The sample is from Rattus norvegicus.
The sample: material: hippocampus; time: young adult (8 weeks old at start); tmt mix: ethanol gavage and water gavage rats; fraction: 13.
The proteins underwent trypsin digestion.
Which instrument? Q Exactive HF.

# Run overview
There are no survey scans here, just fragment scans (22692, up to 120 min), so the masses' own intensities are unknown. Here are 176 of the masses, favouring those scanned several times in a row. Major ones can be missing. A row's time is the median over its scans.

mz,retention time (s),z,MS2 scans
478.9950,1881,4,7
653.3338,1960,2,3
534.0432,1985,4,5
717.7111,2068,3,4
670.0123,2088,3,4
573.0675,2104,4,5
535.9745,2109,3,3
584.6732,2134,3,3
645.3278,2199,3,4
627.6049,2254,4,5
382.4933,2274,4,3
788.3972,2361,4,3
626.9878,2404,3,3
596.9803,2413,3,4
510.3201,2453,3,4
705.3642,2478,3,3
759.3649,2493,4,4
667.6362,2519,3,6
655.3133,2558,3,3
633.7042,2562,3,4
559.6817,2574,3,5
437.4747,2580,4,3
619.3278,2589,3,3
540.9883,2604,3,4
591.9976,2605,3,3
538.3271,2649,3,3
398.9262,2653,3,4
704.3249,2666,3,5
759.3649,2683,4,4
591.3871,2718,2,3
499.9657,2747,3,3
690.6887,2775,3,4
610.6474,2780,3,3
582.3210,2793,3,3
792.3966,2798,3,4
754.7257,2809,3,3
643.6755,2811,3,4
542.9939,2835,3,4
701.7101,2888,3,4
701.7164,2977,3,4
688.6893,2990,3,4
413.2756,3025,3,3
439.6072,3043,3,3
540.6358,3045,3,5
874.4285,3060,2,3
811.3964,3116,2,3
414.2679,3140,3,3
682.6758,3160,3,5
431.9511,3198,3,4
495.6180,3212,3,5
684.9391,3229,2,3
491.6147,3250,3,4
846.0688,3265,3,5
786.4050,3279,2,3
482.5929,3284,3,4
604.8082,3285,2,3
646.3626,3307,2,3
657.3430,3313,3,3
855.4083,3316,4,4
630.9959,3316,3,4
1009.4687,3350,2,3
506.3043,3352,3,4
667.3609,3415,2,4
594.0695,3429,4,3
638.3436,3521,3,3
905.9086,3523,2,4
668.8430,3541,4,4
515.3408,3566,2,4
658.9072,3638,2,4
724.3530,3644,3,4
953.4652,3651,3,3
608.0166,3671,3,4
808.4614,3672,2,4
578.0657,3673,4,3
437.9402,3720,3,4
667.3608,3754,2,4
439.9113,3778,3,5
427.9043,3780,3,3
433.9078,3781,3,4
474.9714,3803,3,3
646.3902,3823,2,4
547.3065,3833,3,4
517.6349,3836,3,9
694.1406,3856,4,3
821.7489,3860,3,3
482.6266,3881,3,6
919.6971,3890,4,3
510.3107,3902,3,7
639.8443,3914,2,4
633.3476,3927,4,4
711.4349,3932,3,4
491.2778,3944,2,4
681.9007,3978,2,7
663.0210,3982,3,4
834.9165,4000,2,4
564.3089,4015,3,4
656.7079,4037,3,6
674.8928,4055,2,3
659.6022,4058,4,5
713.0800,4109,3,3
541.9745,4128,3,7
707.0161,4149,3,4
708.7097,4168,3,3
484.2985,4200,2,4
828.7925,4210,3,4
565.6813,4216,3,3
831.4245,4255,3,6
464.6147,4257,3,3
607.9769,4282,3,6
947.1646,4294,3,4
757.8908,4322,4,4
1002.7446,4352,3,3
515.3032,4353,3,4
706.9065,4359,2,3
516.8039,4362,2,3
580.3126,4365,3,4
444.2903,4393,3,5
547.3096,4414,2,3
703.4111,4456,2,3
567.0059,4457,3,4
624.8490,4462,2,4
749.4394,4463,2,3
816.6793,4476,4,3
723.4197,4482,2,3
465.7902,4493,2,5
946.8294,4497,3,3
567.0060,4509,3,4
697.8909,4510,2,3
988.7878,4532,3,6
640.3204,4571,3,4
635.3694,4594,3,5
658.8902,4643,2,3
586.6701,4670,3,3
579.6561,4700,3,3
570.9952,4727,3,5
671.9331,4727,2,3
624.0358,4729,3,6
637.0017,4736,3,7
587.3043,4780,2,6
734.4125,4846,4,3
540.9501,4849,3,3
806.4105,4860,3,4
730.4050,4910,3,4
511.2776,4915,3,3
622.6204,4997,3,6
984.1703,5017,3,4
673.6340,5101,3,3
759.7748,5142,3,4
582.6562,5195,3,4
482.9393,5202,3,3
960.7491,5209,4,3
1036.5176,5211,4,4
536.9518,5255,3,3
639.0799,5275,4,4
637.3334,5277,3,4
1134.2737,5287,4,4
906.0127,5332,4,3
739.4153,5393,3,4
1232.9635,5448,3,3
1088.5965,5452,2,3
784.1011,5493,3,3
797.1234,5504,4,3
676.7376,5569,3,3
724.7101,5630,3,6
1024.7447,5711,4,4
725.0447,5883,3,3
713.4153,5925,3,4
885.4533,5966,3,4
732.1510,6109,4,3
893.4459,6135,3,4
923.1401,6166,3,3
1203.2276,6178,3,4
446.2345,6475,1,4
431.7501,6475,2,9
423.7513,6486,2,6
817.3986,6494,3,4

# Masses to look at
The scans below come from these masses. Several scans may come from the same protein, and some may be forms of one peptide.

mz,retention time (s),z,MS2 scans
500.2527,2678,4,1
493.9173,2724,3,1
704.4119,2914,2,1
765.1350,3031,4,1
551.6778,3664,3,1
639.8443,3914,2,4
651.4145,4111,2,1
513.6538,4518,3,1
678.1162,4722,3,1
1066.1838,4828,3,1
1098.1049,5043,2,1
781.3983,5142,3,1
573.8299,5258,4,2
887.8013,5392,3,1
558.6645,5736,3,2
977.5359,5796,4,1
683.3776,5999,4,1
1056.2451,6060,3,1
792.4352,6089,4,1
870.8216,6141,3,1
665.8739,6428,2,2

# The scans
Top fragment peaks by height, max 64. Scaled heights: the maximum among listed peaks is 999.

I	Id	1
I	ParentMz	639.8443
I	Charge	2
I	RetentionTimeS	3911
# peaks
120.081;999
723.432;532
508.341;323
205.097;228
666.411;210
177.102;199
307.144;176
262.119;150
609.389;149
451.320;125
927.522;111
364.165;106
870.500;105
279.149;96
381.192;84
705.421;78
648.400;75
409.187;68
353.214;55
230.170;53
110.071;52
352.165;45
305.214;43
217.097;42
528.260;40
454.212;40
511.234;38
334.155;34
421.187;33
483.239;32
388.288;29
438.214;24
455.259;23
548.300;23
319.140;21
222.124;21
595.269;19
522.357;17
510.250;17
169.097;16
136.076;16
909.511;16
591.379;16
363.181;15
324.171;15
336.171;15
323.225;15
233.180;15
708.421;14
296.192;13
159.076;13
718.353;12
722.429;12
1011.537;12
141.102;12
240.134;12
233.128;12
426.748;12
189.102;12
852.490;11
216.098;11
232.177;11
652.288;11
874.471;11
Peak annotations:
mz,ion
120.081,Imm-F
723.432,y5
508.341,y2
205.097,b2
666.411,y4
177.102,a2
262.119,int GFG
609.389,y3
451.320,y1
927.522,y7
870.500,y6
381.192,a4
705.421,y5-H2O
648.400,y4-H2O
409.187,b4
353.214,y5-H2O++
352.165,b3
305.214,cleaved tag
334.155,b3-H2O
455.259,y7-H2O++
319.140,int GFGG
595.269,b6-H2O
909.511,y7-H2O
591.379,y3-H2O
324.171,a3
159.076,int GT
426.748,y6-H2O++
852.490,y6-H2O
216.098,int GGT
652.288,b7-H2O
Sequences that fit:
1. FGFGFGGTGK(tmtpro): 0.99

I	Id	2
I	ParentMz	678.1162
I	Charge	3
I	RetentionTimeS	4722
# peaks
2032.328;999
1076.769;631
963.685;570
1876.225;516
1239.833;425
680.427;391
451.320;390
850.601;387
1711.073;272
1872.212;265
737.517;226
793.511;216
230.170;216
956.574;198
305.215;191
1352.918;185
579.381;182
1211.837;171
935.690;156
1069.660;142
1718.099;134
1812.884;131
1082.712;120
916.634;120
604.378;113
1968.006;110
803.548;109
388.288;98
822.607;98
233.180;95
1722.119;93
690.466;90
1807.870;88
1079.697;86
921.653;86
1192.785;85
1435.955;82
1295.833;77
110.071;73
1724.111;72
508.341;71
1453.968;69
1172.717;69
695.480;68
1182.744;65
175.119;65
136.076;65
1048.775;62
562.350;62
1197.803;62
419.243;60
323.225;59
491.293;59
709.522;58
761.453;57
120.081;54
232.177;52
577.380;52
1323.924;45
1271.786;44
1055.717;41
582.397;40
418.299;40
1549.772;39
Peak annotations:
mz,ion
2032.328,prec
1076.769,b4
963.685,b3
1239.833,b5
680.427,y3
451.320,y1
850.601,b2
737.517,b1
793.511,y4
956.574,y5
305.215,cleaved tag
1352.918,b6
579.381,y2
1211.837,a5
935.690,a3
1069.660,y6
822.607,a2
1435.955,b7-H2O
1295.833,y8
1453.968,b7
1182.744,y7
136.076,Imm-Y
1048.775,a4
562.350,y2-NH3
709.522,a1
Sequences that fit:
1. (tmtpro)-K(tmtpro)LILYLTQK(tmtpro): 0.99

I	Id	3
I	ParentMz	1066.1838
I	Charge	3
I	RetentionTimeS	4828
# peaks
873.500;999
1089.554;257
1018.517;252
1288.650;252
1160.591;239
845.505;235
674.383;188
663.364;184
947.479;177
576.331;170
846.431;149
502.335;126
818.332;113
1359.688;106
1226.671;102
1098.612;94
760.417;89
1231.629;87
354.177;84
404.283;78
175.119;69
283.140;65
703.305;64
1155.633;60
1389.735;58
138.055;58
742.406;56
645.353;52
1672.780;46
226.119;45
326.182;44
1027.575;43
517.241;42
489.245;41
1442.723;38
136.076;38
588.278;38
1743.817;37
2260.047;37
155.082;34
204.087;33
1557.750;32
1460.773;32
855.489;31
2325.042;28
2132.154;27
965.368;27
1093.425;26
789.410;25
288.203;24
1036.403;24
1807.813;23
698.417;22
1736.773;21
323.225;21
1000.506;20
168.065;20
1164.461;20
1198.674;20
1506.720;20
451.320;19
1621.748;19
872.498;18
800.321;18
Peak annotations:
mz,ion
873.500,b6
1089.554,y11
1018.517,y10
1288.650,y14
1160.591,y12
845.505,a6
674.383,y6
663.364,b4
947.479,y9
576.331,b3
846.431,y8
502.335,y4
1359.688,y15
1226.671,b11
1098.612,b9
760.417,b5
1231.629,y13
354.177,int PGAGA
404.283,b1
175.119,y1
283.140,int PGAG
1155.633,b10
1389.735,b12
742.406,b5-H2O
645.353,b4-H2O
1672.780,y18-CH4SO
226.119,int PGA
1027.575,b8
517.241,int PGAGAY
1442.723,y16-CH4SO
136.076,Imm-Y
1743.817,y19-CH4SO
2260.047,y25-CH4SO
155.082,int PG
1557.750,y17-CH4SO
1460.773,b13
855.489,b6-H2O
789.410,y7
288.203,y2
1807.813,y19
1736.773,y18
1000.506,y10-H2O
1198.674,a11
1506.720,y16
1621.748,y17
Sequences that fit:
1. (tmtpro)-VGDSPIPGAGAYADDM(ox)AGAAAATGDGDTLLR: 0.99

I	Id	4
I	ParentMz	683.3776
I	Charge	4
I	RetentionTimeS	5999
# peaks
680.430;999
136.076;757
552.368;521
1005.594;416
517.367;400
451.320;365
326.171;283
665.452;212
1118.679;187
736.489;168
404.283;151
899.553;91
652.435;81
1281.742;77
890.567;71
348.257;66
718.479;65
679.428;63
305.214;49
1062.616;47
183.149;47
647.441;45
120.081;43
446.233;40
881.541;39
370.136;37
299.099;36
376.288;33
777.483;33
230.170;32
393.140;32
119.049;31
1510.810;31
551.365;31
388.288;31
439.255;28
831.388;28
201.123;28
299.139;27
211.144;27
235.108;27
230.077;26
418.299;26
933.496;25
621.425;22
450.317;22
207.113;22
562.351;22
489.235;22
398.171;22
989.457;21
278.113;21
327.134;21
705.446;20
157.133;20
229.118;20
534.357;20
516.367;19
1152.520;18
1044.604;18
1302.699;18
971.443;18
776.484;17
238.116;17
Peak annotations:
mz,ion
680.430,b3
136.076,Imm-Y
552.368,y2
1005.594,b6
517.367,b2
451.320,y1
326.171,int PLD
665.452,y3
1118.679,b7
736.489,y4
404.283,b1
899.553,y5
652.435,a3
1281.742,b8
890.567,b5
718.479,y4-H2O
305.214,cleaved tag
1062.616,y6
183.149,int PL-CO
647.441,y3-H2O
881.541,y5-H2O
376.288,a1
777.483,b4
393.140,int YND
1510.810,b10
439.255,int PLDL
201.123,int LD-CO
299.139,int YY-CO
211.144,int PL
235.108,int AY
230.077,int ND
207.113,int AY-CO
489.235,int YPLD
398.171,int AYY
278.113,int YN
327.134,int YY
229.118,int LD
534.357,y2-H2O
1044.604,y6-H2O
Sequences that fit:
1. (tmtpro)-VLYPLDLYNDSAYYALTK(tmtpro): 0.99

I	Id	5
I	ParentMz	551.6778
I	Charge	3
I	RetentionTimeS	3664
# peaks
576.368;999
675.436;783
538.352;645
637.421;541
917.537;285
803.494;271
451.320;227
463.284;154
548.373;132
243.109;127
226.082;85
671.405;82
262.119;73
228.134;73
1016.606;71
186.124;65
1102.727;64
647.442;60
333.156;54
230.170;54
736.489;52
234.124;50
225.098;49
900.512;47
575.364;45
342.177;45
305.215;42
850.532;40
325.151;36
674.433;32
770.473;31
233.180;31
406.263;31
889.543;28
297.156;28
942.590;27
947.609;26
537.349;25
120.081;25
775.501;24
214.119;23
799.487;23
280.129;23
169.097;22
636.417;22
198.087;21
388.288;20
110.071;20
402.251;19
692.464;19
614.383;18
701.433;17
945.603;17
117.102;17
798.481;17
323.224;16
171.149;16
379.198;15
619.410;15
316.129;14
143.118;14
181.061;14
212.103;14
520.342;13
Peak annotations:
mz,ion
576.368,b3
675.436,b4
538.352,y2
637.421,y3
917.537,b6
803.494,b5
451.320,y1
463.284,b2
548.373,a3
243.109,int QN
228.134,int VQ
1016.606,b7
186.124,int NV-CO
647.442,a4
736.489,y4
900.512,b6-NH3
342.177,int VQN
305.215,cleaved tag
850.532,y5
406.263,b1
889.543,a6
775.501,a5
214.119,int NV
619.410,y3-H2O
520.342,y2-H2O
Sequences that fit:
1. (tmtpro)-TGLVQNVVSK(tmtpro): 0.99

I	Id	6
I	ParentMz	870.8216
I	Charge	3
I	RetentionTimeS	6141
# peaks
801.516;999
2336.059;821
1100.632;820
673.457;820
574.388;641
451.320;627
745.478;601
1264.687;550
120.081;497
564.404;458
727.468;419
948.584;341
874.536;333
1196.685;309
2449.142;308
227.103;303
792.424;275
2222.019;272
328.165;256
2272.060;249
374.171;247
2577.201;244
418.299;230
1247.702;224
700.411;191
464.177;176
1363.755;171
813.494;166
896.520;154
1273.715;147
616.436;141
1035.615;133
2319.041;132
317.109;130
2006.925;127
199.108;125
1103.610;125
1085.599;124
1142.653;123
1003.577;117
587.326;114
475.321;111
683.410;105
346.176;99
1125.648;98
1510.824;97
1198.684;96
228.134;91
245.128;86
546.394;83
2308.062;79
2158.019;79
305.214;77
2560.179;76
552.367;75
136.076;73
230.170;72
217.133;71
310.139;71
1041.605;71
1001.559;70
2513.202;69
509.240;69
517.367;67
Peak annotations:
mz,ion
801.516,b5
1100.632,y6
673.457,b4
574.388,b3
451.320,y1
1264.687,b9
120.081,Imm-F
564.404,y2
727.468,y3
948.584,b6
874.536,y4
227.103,int PE
374.171,int FPE
418.299,b1
1247.702,y7
464.177,int FSND
1363.755,b10
1035.615,b7
317.109,int SND
199.108,int PE-CO
1003.577,y5
475.321,b2
1510.824,b11
228.134,int VQ
245.128,int FP
546.394,a3
305.214,cleaved tag
136.076,Imm-Y
217.133,int FP-CO
Sequences that fit:
1. (tmtpro)-IGVVQFSNDVFPEFYLK(tmtpro): 0.99

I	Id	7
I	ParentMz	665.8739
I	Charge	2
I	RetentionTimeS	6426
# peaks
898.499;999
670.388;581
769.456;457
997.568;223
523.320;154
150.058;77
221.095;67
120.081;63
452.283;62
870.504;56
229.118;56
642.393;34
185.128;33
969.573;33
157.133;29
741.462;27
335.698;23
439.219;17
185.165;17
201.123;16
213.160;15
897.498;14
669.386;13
Peak annotations:
mz,ion
898.499,b5
670.388,b3
769.456,b4
997.568,b6
523.320,b2
150.058,y1
221.095,y2
120.081,Imm-F
452.283,b1
870.504,a5
229.118,int VE
642.393,a3
185.128,int IA
969.573,a6
157.133,int IA-CO
741.462,a4
185.165,int VI-CO
201.123,int VE-CO
213.160,int VI
Sequences that fit:
1. (tmtpro)-FAFVEVIAM: 0.99

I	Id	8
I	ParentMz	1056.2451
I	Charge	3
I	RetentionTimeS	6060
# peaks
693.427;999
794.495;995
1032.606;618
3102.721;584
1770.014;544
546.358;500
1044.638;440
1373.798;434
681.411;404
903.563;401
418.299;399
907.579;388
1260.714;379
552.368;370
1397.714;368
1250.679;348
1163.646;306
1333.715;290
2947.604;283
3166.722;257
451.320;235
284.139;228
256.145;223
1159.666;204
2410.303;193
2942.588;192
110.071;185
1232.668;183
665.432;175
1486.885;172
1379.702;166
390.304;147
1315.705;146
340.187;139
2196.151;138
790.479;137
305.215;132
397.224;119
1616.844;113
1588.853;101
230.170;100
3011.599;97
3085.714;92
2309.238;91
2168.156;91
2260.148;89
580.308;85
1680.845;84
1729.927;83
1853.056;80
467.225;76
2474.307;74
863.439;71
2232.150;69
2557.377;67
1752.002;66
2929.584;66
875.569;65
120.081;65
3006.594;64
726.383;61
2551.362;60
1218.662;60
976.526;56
Peak annotations:
mz,ion
693.427,b3
794.495,y4
1032.606,b6
1770.014,y12
546.358,b2
1044.638,y6
1373.798,y9
681.411,y3
903.563,b5
418.299,b1
907.579,y5
1260.714,y8
552.368,y2
1397.714,b9
1250.679,b8
1163.646,b7
1333.715,b9-CH4SO
3166.722,prec
451.320,y1
284.139,int PW
256.145,int PW-CO
1159.666,y7
2410.303,y18-CH4SO
110.071,Imm-H
1232.668,b8-H2O
665.432,a3
1486.885,y10
1379.702,b9-H2O
390.304,a1
340.187,int PIE
2196.151,b16-CH4SO
790.479,b4
305.215,cleaved tag
397.224,int PWI
1616.844,b11-CH4SO
2309.238,b17-CH4SO
2260.148,b16
1680.845,b11
1729.927,b12-CH4SO
1853.056,y13-CH4SO
467.225,int LTDH
2474.307,y18
2232.150,a16
2557.377,y19-CH4SO
1752.002,y12-H2O
875.569,a5
120.081,Imm-F
726.383,int PWILTD
2551.362,b19-CH4SO
Sequences that fit:
1. (tmtpro)-IQFPIEMSM(ox)PWILTDHILETK(tmtpro): 0.99

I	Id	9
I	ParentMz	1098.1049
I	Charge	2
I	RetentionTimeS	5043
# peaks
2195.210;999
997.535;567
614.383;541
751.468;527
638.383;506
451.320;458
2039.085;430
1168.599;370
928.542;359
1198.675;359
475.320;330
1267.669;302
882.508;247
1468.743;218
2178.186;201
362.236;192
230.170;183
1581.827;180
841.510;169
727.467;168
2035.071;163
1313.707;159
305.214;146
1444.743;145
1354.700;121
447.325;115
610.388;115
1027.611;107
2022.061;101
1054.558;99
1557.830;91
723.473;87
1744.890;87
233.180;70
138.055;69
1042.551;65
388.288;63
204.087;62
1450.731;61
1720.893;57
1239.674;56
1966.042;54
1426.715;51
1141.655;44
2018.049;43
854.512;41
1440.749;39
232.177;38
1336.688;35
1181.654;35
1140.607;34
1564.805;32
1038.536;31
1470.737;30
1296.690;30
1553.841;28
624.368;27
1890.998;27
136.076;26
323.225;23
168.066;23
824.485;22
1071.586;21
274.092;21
Peak annotations:
mz,ion
2195.210,prec
997.535,b6
614.383,y2
751.468,b4
638.383,b3
451.320,y1
1168.599,b8
928.542,y5
1198.675,y8
475.320,b2
1267.669,b9
882.508,b5
1468.743,b11
362.236,b1
1581.827,b12
841.510,y4
727.467,y3
1313.707,y9
305.214,cleaved tag
1444.743,y10
1354.700,b10
447.325,a2
610.388,a3
1027.611,y6
1054.558,b7
1557.830,y11
723.473,a4
1744.890,b13
1450.731,b11-H2O
1720.893,y12
1239.674,a9
1141.655,y7
854.512,a5
1440.749,a11
1336.688,b10-H2O
1181.654,y8-NH3
1140.607,a8
1564.805,b12-NH3
1553.841,a12
136.076,Imm-Y
824.485,y4-NH3
Sequences that fit:
1. (tmtpro)-GLYLMDGNVSNIYK(tmtpro): 0.99

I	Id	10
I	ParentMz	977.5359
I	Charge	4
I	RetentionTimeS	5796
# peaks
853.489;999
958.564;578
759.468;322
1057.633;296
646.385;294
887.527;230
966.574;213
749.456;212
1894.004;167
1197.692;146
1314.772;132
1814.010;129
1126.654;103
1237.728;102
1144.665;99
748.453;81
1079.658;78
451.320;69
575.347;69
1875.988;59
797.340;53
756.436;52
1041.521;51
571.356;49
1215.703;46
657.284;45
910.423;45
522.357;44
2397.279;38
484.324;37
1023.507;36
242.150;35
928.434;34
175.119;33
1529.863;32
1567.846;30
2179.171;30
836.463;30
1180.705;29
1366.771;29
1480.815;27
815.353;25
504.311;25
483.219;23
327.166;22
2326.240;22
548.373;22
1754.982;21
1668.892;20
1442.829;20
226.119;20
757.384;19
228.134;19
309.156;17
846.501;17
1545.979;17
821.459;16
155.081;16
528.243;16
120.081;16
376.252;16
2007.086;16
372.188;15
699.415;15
Peak annotations:
mz,ion
853.489,y8
958.564,b7
759.468,b5
1057.633,b8
646.385,b4
887.527,b6
966.574,y9
1894.004,y19
1197.692,b10-H2O
1314.772,b11
1814.010,b16
1126.654,b9-H2O
1237.728,y12
1144.665,b9
1079.658,y10
575.347,b3
1875.988,y19-H2O
756.436,y7
571.356,y5
1215.703,b10
484.324,y4
242.150,int LQ
175.119,y1
1529.863,b13
1567.846,y15
836.463,y8-NH3
1180.705,y11
1366.771,y13
1480.815,y14
504.311,b2
327.166,int PGAT
1668.892,y16
1442.829,b12
226.119,int PGA
228.134,int VQ
155.081,int PG
528.243,int PGATSN
376.252,b1
2007.086,y20
372.188,int VQSG
699.415,y6
Sequences that fit:
1. (tmtpro)-AQAALQAVSAVQSGNLSLPGATSNEGTLLPGQSPVLR: 0.99

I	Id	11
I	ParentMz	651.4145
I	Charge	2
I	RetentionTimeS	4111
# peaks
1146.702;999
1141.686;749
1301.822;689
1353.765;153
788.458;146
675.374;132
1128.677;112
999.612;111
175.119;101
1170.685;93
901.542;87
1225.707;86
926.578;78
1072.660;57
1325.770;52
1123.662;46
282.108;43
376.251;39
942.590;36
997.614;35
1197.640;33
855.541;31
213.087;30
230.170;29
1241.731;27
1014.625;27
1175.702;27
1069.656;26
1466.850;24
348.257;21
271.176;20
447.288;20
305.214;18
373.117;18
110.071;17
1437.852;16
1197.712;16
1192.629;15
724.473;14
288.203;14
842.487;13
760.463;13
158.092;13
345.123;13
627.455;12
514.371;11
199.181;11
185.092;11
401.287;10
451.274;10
Peak annotations:
mz,ion
1301.822,prec
788.458,b6
675.374,b5
175.119,y1
901.542,b7
926.578,y9
376.251,b1
855.541,y8
1014.625,b8
348.257,a1
271.176,y2-NH3
447.288,b2
305.214,cleaved tag
724.473,y6-NH3
288.203,y2
760.463,a6
158.092,y1-NH3
627.455,y5
514.371,y4
401.287,y3
Sequences that fit:
1. (tmtpro)-AAGGNLLILR: 0.99

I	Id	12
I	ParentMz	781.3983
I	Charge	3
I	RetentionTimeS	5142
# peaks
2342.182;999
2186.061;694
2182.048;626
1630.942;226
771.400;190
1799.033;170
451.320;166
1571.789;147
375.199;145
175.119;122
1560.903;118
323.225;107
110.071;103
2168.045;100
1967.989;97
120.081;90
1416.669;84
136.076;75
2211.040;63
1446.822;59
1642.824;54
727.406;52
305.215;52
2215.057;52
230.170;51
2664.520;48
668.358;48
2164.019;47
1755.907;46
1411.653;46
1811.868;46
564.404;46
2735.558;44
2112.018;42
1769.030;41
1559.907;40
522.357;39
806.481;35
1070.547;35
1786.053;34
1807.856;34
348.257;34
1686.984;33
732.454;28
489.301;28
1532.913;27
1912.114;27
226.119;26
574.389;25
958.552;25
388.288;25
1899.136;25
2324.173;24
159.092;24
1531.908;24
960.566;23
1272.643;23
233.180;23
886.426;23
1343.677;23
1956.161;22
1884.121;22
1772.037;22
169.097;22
Peak annotations:
mz,ion
2342.182,prec
771.400,y7
1571.789,b12
375.199,y3
175.119,y1
1967.989,b16
136.076,Imm-Y
1642.824,b13
305.215,cleaved tag
1755.907,b14
1070.547,y10
732.454,b5
574.389,b3
958.552,b7
1272.643,b9
886.426,y8
1343.677,b10
Sequences that fit:
1. (tmtpro)-GVLTGPEYEALDALPDAER, carrying a sodium ion in place of a proton (+21.982 Da) at an undetermined site: 0.90

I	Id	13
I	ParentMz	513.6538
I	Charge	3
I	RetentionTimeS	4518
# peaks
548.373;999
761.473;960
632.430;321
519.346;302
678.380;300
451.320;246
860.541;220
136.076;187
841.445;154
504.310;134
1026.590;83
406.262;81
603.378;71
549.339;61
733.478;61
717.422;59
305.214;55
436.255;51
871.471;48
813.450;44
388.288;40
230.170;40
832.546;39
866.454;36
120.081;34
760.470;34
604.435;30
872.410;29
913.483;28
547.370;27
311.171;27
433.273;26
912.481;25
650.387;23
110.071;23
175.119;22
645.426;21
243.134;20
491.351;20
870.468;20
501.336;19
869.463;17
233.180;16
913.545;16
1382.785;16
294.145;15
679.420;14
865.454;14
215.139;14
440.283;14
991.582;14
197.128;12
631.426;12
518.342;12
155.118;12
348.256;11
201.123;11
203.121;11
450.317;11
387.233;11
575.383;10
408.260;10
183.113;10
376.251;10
Peak annotations:
mz,ion
548.373,y2
761.473,b4
632.430,b3
519.346,b2
451.320,y1
860.541,b5
406.262,b1
733.478,a4
305.214,cleaved tag
832.546,a5
760.470,y4-H2O
604.435,a3
243.134,int IE
491.351,a2
501.336,b2-H2O
215.139,int IE-CO
991.582,b6
Sequences that fit:
1. (tmtpro)-TLIEVMPK(tmtpro): 0.99

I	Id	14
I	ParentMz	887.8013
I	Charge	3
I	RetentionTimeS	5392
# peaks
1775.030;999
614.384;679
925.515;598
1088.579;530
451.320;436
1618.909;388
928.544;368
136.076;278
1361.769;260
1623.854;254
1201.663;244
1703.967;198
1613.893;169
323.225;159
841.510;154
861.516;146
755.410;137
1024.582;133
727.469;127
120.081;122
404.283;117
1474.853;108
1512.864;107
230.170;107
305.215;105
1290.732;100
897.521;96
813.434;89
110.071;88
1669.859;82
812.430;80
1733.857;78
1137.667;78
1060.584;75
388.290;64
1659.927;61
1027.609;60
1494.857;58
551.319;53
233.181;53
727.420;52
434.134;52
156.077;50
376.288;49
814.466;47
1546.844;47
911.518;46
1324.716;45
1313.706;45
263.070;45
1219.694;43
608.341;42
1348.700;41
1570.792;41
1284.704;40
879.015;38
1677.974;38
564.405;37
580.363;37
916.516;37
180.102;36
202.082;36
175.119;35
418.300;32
Compared with scan 9, the neutral mass is about 466.19 Da heavier. Recurring here: that scan's y1, y2, y3, y4, y5, y6 and y9. Shifted by that mass: scan 9's b5 to 1348.700 (b9 here), b9 to 1733.857 (b13 here).
Peak annotations:
mz,ion
614.384,y2
925.515,b6
1088.579,b7
451.320,y1
928.544,y5
136.076,Imm-Y
1201.663,b8
841.510,y4
861.516,b6-CH4SO
755.410,b4
1024.582,b7-CH4SO
727.469,y3
120.081,Imm-F
404.283,b1
305.215,cleaved tag
897.521,a6
1669.859,b13-CH4SO
812.430,b5
1733.857,b13
1137.667,b8-CH4SO
1060.584,a7
1027.609,y6
551.319,b2
434.134,int M(ox)DGN
376.288,a1
911.518,y5-NH3
1313.706,y9
263.070,int M(ox)D
608.341,b3
1348.700,b9
1570.792,b12-CH4SO
1284.704,b9-CH4SO
202.082,int SN
Sequences that fit:
1. (tmtpro)-VM(ox)GFGLYLM(ox)DGNVSNIYK(tmtpro): 0.99

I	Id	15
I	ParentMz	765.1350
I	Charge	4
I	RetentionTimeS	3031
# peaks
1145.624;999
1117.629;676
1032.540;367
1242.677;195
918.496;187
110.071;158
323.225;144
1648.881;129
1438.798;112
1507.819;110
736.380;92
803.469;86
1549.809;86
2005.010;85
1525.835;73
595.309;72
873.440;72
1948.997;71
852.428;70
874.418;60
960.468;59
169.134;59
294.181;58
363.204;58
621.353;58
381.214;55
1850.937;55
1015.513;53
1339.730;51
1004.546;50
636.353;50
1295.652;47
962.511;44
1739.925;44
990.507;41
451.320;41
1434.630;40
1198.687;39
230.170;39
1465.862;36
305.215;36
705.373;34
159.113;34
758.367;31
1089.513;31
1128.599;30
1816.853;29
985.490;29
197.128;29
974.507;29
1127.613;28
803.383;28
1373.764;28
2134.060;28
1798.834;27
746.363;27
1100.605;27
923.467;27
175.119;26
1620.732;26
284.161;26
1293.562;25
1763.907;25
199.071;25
Peak annotations:
mz,ion
873.440,y17-NH3++
852.428,b5
874.418,y8
636.353,b3
1295.652,y13
305.215,cleaved tag
705.373,b4-H2O
803.383,y7
746.363,y6
923.467,b6
175.119,y1
Sequences that fit:
1. (tmtpro)-TTESEAEGPSDVPRPGPAVAGPLNSC(cam)R as its M+2 isotope: 0.90

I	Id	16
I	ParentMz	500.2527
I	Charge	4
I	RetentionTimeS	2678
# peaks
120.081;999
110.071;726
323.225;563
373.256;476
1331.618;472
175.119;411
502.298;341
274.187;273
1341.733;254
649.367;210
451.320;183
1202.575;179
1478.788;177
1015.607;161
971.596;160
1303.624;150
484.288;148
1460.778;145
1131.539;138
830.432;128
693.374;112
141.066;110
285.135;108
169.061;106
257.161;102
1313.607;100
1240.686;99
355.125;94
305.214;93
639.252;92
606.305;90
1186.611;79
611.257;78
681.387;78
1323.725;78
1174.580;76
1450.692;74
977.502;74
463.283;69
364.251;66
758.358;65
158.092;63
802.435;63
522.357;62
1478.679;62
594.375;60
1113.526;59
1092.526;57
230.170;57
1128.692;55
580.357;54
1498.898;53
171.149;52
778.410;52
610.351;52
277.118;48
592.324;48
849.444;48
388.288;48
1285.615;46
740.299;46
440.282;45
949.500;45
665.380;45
Peak annotations:
mz,ion
120.081,Imm-F
110.071,Imm-H
373.256,y3
1331.618,b10-H2O
175.119,y1
502.298,y4
274.187,y2
649.367,y5
1202.575,b9-H2O
484.288,y4-H2O
1131.539,b8-H2O
285.135,int FH
257.161,y2-NH3
305.214,cleaved tag
1174.580,y10
463.283,a2
158.092,y1-NH3
1478.679,b11-H2O
778.410,y6
277.118,int EF
849.444,y7
Sequences that fit:
1. (tmtpro)-EGADFHTSAEFEVVR: 0.99

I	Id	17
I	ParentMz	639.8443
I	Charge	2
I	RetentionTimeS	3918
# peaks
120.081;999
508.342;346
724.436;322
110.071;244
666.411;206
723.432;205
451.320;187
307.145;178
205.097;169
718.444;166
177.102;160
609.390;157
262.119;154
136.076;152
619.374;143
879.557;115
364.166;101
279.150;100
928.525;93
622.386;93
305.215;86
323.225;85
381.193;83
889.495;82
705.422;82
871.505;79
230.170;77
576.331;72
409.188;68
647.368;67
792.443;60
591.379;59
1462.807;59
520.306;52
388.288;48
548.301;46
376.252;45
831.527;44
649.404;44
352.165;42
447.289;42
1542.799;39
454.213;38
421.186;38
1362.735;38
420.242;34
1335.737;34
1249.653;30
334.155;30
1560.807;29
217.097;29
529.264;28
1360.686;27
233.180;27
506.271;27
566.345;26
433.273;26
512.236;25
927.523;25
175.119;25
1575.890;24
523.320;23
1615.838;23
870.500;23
The same precursor as scan 1 and at about the same time. The peaks in common include scan 1's b4, y1, y2, y3, y4, y5, y6 and y7.
Peak annotations:
mz,ion
120.081,Imm-F
508.342,y2
666.411,y4
723.432,y5
451.320,y1
205.097,b2
177.102,a2
609.390,y3
262.119,int GFG
305.215,cleaved tag
381.193,a4
705.422,y5-H2O
409.188,b4
591.379,y3-H2O
352.165,b3
334.155,b3-H2O
927.523,y7
870.500,y6
Sequences that fit:
1. FGFGFGGTGK(tmtpro): 0.99

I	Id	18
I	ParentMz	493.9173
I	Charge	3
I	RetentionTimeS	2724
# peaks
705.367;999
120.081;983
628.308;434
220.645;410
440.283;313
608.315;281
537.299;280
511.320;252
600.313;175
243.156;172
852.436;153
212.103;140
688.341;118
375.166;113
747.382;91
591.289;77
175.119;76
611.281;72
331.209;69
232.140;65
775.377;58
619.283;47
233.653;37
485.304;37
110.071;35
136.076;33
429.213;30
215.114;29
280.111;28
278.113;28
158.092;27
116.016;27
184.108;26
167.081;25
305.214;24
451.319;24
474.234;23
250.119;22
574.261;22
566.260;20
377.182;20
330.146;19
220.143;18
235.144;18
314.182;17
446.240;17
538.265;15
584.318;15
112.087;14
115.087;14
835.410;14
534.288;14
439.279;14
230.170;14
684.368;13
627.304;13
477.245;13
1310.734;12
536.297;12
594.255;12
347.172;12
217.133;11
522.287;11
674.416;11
Peak annotations:
mz,ion
705.367,y6
120.081,Imm-F
628.308,b2
440.283,a1
608.315,y5
600.313,a2
852.436,y7
212.103,int PN
688.341,y6-NH3
375.166,int PNY
747.382,a3
591.289,y5-NH3
175.119,y1
331.209,y3
232.140,y2
775.377,b3
136.076,Imm-Y
215.114,y2-NH3
278.113,int NY
158.092,y1-NH3
184.108,int PN-CO
305.214,cleaved tag
474.234,int PNYV
250.119,int NY-CO
377.182,int NYV
314.182,y3-NH3
112.087,Imm-R-NH3
835.410,y7-NH3
477.245,y4-NH3
Sequences that fit:
1. (tmtpro)-YC(cam)FPNYVGR: 0.99

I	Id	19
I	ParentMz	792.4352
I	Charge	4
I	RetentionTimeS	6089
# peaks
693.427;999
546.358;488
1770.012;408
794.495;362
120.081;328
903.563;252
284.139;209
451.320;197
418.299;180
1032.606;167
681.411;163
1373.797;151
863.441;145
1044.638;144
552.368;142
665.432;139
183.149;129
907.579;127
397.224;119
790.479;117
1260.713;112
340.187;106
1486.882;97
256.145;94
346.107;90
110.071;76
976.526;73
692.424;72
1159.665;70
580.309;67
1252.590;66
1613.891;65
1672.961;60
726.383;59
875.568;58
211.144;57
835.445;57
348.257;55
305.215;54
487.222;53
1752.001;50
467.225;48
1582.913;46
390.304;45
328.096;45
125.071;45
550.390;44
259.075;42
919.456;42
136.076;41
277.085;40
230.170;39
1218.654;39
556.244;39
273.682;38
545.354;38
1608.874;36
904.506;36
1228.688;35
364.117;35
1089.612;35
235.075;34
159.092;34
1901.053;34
The same neutral mass as scan 8, in a different charge state and at about the same time. A modification may sit on another residue here, which would move the fragments between the two sites. The peaks in common include scan 8's y4, y5, y6, y7, y8, y9, y10 and y12.
Peak annotations:
mz,ion
693.427,b3
546.358,b2
1770.012,y12
794.495,y4
120.081,Imm-F
903.563,b5
284.139,int PW
451.320,y1
418.299,b1
1032.606,b6
681.411,y3
1373.797,y9
1044.638,y6
552.368,y2
665.432,a3
183.149,int PI-CO
907.579,y5
397.224,int PWI
790.479,b4
1260.713,y8
340.187,int PIE
1486.882,y10
256.145,int PW-CO
346.107,int EM(ox)S-H2O
110.071,Imm-H
1159.665,y7
1672.961,y11
726.383,int PWILTD
875.568,a5
211.144,int PI
305.215,cleaved tag
487.222,int PIEM(ox)
1752.001,y12-H2O
467.225,int LTDH
390.304,a1
259.075,int EM(ox)-H2O
277.085,int EM(ox)
364.117,int EM(ox)S
235.075,int M(ox)S
159.092,Imm-W
1901.053,y13
Sequences that fit:
1. (tmtpro)-IQFPIEM(ox)SMPWILTDHILETK(tmtpro): 0.80
2. (tmtpro)-IQFPIEMSM(ox)PWILTDHILETK(tmtpro): 0.20

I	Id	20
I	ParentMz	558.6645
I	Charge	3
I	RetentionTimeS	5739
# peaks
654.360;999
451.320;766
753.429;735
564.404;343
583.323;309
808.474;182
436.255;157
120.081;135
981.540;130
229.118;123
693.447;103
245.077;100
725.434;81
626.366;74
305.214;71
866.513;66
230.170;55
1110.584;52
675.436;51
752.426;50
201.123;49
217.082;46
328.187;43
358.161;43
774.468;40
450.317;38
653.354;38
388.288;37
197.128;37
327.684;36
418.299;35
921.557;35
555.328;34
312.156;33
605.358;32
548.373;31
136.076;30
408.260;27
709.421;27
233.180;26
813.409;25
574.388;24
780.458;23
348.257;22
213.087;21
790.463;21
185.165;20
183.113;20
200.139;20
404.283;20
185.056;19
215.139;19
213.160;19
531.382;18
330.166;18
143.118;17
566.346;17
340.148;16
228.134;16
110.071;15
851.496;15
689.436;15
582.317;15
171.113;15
Peak annotations:
mz,ion
654.360,b3
451.320,y1
753.429,b4
564.404,y2
583.323,b2
808.474,y4
436.255,b1
120.081,Imm-F
981.540,b6
229.118,int LD
693.447,y3
245.077,int DE
725.434,a4
626.366,a3
305.214,cleaved tag
866.513,b5
1110.584,b7
675.436,y3-H2O
201.123,int LD-CO
217.082,int DE-CO
328.187,int VLD
358.161,int LDE
921.557,y5
555.328,a2
408.260,a1
790.463,y4-H2O
185.165,int VL-CO
213.160,int VL
143.118,int AV-CO
340.148,int LDE-H2O
171.113,int AV
Sequences that fit:
1. (tmtpro)-MFAVLDELK(tmtpro): 0.99

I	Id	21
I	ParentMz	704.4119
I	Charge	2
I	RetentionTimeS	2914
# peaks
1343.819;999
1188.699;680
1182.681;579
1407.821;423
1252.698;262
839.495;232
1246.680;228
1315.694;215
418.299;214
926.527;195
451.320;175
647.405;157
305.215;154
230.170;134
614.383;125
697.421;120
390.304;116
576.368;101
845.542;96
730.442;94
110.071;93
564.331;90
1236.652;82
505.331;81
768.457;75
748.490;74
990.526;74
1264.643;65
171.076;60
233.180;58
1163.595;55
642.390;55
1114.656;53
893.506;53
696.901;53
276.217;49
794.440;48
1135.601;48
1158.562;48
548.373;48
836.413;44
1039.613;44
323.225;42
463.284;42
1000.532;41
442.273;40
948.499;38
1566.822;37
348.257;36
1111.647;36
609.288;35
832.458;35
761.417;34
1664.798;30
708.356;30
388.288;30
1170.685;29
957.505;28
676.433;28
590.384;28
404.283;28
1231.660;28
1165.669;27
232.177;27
Peak annotations:
mz,ion
1407.821,prec
839.495,y5-CH4SO
418.299,b1
926.527,y6-CH4SO
451.320,y1
647.405,b4
305.215,cleaved tag
614.383,y2
697.421,y3-CH4SO
390.304,a1
576.368,b3
730.442,b5-CH4SO
505.331,b2
768.457,y4-CH4SO
990.526,y6
893.506,b6-CH4SO
794.440,b5
548.373,a3
832.458,y4
761.417,y3
957.505,b6
Sequences that fit:
1. (tmtpro)-ISAAM(ox)YK(tmtpro): 0.99

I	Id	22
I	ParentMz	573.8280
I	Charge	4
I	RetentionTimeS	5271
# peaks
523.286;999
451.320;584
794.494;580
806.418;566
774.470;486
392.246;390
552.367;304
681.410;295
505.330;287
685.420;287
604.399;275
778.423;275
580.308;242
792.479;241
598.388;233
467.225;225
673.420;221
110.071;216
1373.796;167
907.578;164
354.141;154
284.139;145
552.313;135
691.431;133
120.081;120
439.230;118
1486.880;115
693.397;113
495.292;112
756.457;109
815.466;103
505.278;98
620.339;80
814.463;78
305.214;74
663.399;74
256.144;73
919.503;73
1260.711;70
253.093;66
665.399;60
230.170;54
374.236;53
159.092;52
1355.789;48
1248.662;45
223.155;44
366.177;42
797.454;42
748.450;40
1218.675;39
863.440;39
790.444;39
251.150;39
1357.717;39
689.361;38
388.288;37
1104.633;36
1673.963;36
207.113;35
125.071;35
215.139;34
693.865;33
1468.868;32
Relative to scan 8, the neutral mass is about 874.43 Da lighter. Recurring here: scan 8's y1, y2, y3, y4, y5, y8, y9 and y10. Moved by the same mass: that scan's b9 to 523.286 (b2 here), b11 to 806.418 (b4 here).
Peak annotations:
mz,ion
523.286,b2
451.320,y1
794.494,y4
806.418,b4
392.246,b1
552.367,y2
681.410,y3
778.423,a4
467.225,int LTDH
110.071,Imm-H
1373.796,y9
907.578,y5
354.141,int TDH
284.139,int PW
1486.880,y10
495.292,a2
505.278,b2-H2O
620.339,b3
305.214,cleaved tag
663.399,y3-H2O
256.144,int PW-CO
919.503,b5
1260.711,y8
253.093,int DH
159.092,Imm-W
1355.789,y9-H2O
1248.662,b8
223.155,int HI-CO
366.177,int DHI
251.150,int HI
215.139,int LT
1468.868,y10-H2O
Sequences that fit:
1. (tmtpro)-SMPWILTDHILETK(tmtpro): 0.99

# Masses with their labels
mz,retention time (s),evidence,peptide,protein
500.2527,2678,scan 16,(tmtpro)-EGADFHTSAEFEVVR,a variant or close relative of Actr1a
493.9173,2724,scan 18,(tmtpro)-YC(cam)FPNYVGR,Actr1a
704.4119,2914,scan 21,(tmtpro)-ISAAM(ox)YK(tmtpro),Cyfip2
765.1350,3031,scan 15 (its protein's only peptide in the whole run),(tmtpro)-TTESEAEGPSDVPRPGPAVAGPLNSC(cam)R as its M+2 isotope,Fbxo41 (rests on one peptide)
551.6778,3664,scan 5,(tmtpro)-TGLVQNVVSK(tmtpro),Slc22a23
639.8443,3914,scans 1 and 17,FGFGFGGTGK(tmtpro),Ddx1
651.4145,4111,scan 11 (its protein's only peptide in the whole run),(tmtpro)-AAGGNLLILR,Fbxo41 (rests on one peptide)
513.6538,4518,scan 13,(tmtpro)-TLIEVMPK(tmtpro),Cyfip2
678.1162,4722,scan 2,(tmtpro)-K(tmtpro)LILYLTQK(tmtpro),Slc22a23
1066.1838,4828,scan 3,(tmtpro)-VGDSPIPGAGAYADDM(ox)AGAAAATGDGDTLLR,Aga
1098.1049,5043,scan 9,(tmtpro)-GLYLMDGNVSNIYK(tmtpro),Cyfip2
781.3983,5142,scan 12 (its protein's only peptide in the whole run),(tmtpro)-GVLTGPEYEALDALPDAER with a sodium ion in place of a proton (+21.982 Da) (unlocalised),Nol3 (rests on one peptide)
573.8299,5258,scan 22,(tmtpro)-SMPWILTDHILETK(tmtpro),Cyfip2
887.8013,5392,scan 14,(tmtpro)-VM(ox)GFGLYLM(ox)DGNVSNIYK(tmtpro),Cyfip2
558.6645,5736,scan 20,(tmtpro)-MFAVLDELK(tmtpro),Cyfip2
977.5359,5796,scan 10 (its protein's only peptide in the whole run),(tmtpro)-AQAALQAVSAVQSGNLSLPGATSNEGTLLPGQSPVLR,Ptbp3 (rests on one peptide)
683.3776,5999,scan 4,(tmtpro)-VLYPLDLYNDSAYYALTK(tmtpro),Cyfip2
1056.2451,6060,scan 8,(tmtpro)-IQFPIEMSM(ox)PWILTDHILETK(tmtpro),Cyfip2
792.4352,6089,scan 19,(tmtpro)-IQFPIEM(ox)SMPWILTDHILETK(tmtpro) (site uncertain),Cyfip2
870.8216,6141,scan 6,(tmtpro)-IGVVQFSNDVFPEFYLK(tmtpro),Col6a3
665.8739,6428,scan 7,(tmtpro)-FAFVEVIAM,Cyfip2

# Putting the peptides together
- Scans 2 and 5: 2 peptides of Solute carrier family 22 member 23 (Slc22a23, Q9QZG1). These scans cover residues 204-213 and 376-384 of its 689 residues.
- Scans 4, 7, 8, 9, 13, 14, 19, 20, 21 and 22: 9 peptides of Cytoplasmic FMR1-interacting protein (Cyfip2, A0A0G2JT63). These scans cover residues 167-175, 266-283, 448-456, 660-680, 688-705, 796-802 and 975-982 of its 1278 residues.
- Scans 11 and 15: 2 peptides of F-box protein 41 (Fbxo41, A0A0G2K9A9). These scans cover residues 491-517 and 652-661 of its 952 residues.
- Scans 16 and 18: 2 peptides of Alpha-centractin (Actr1a, P85515) or of its close relatives.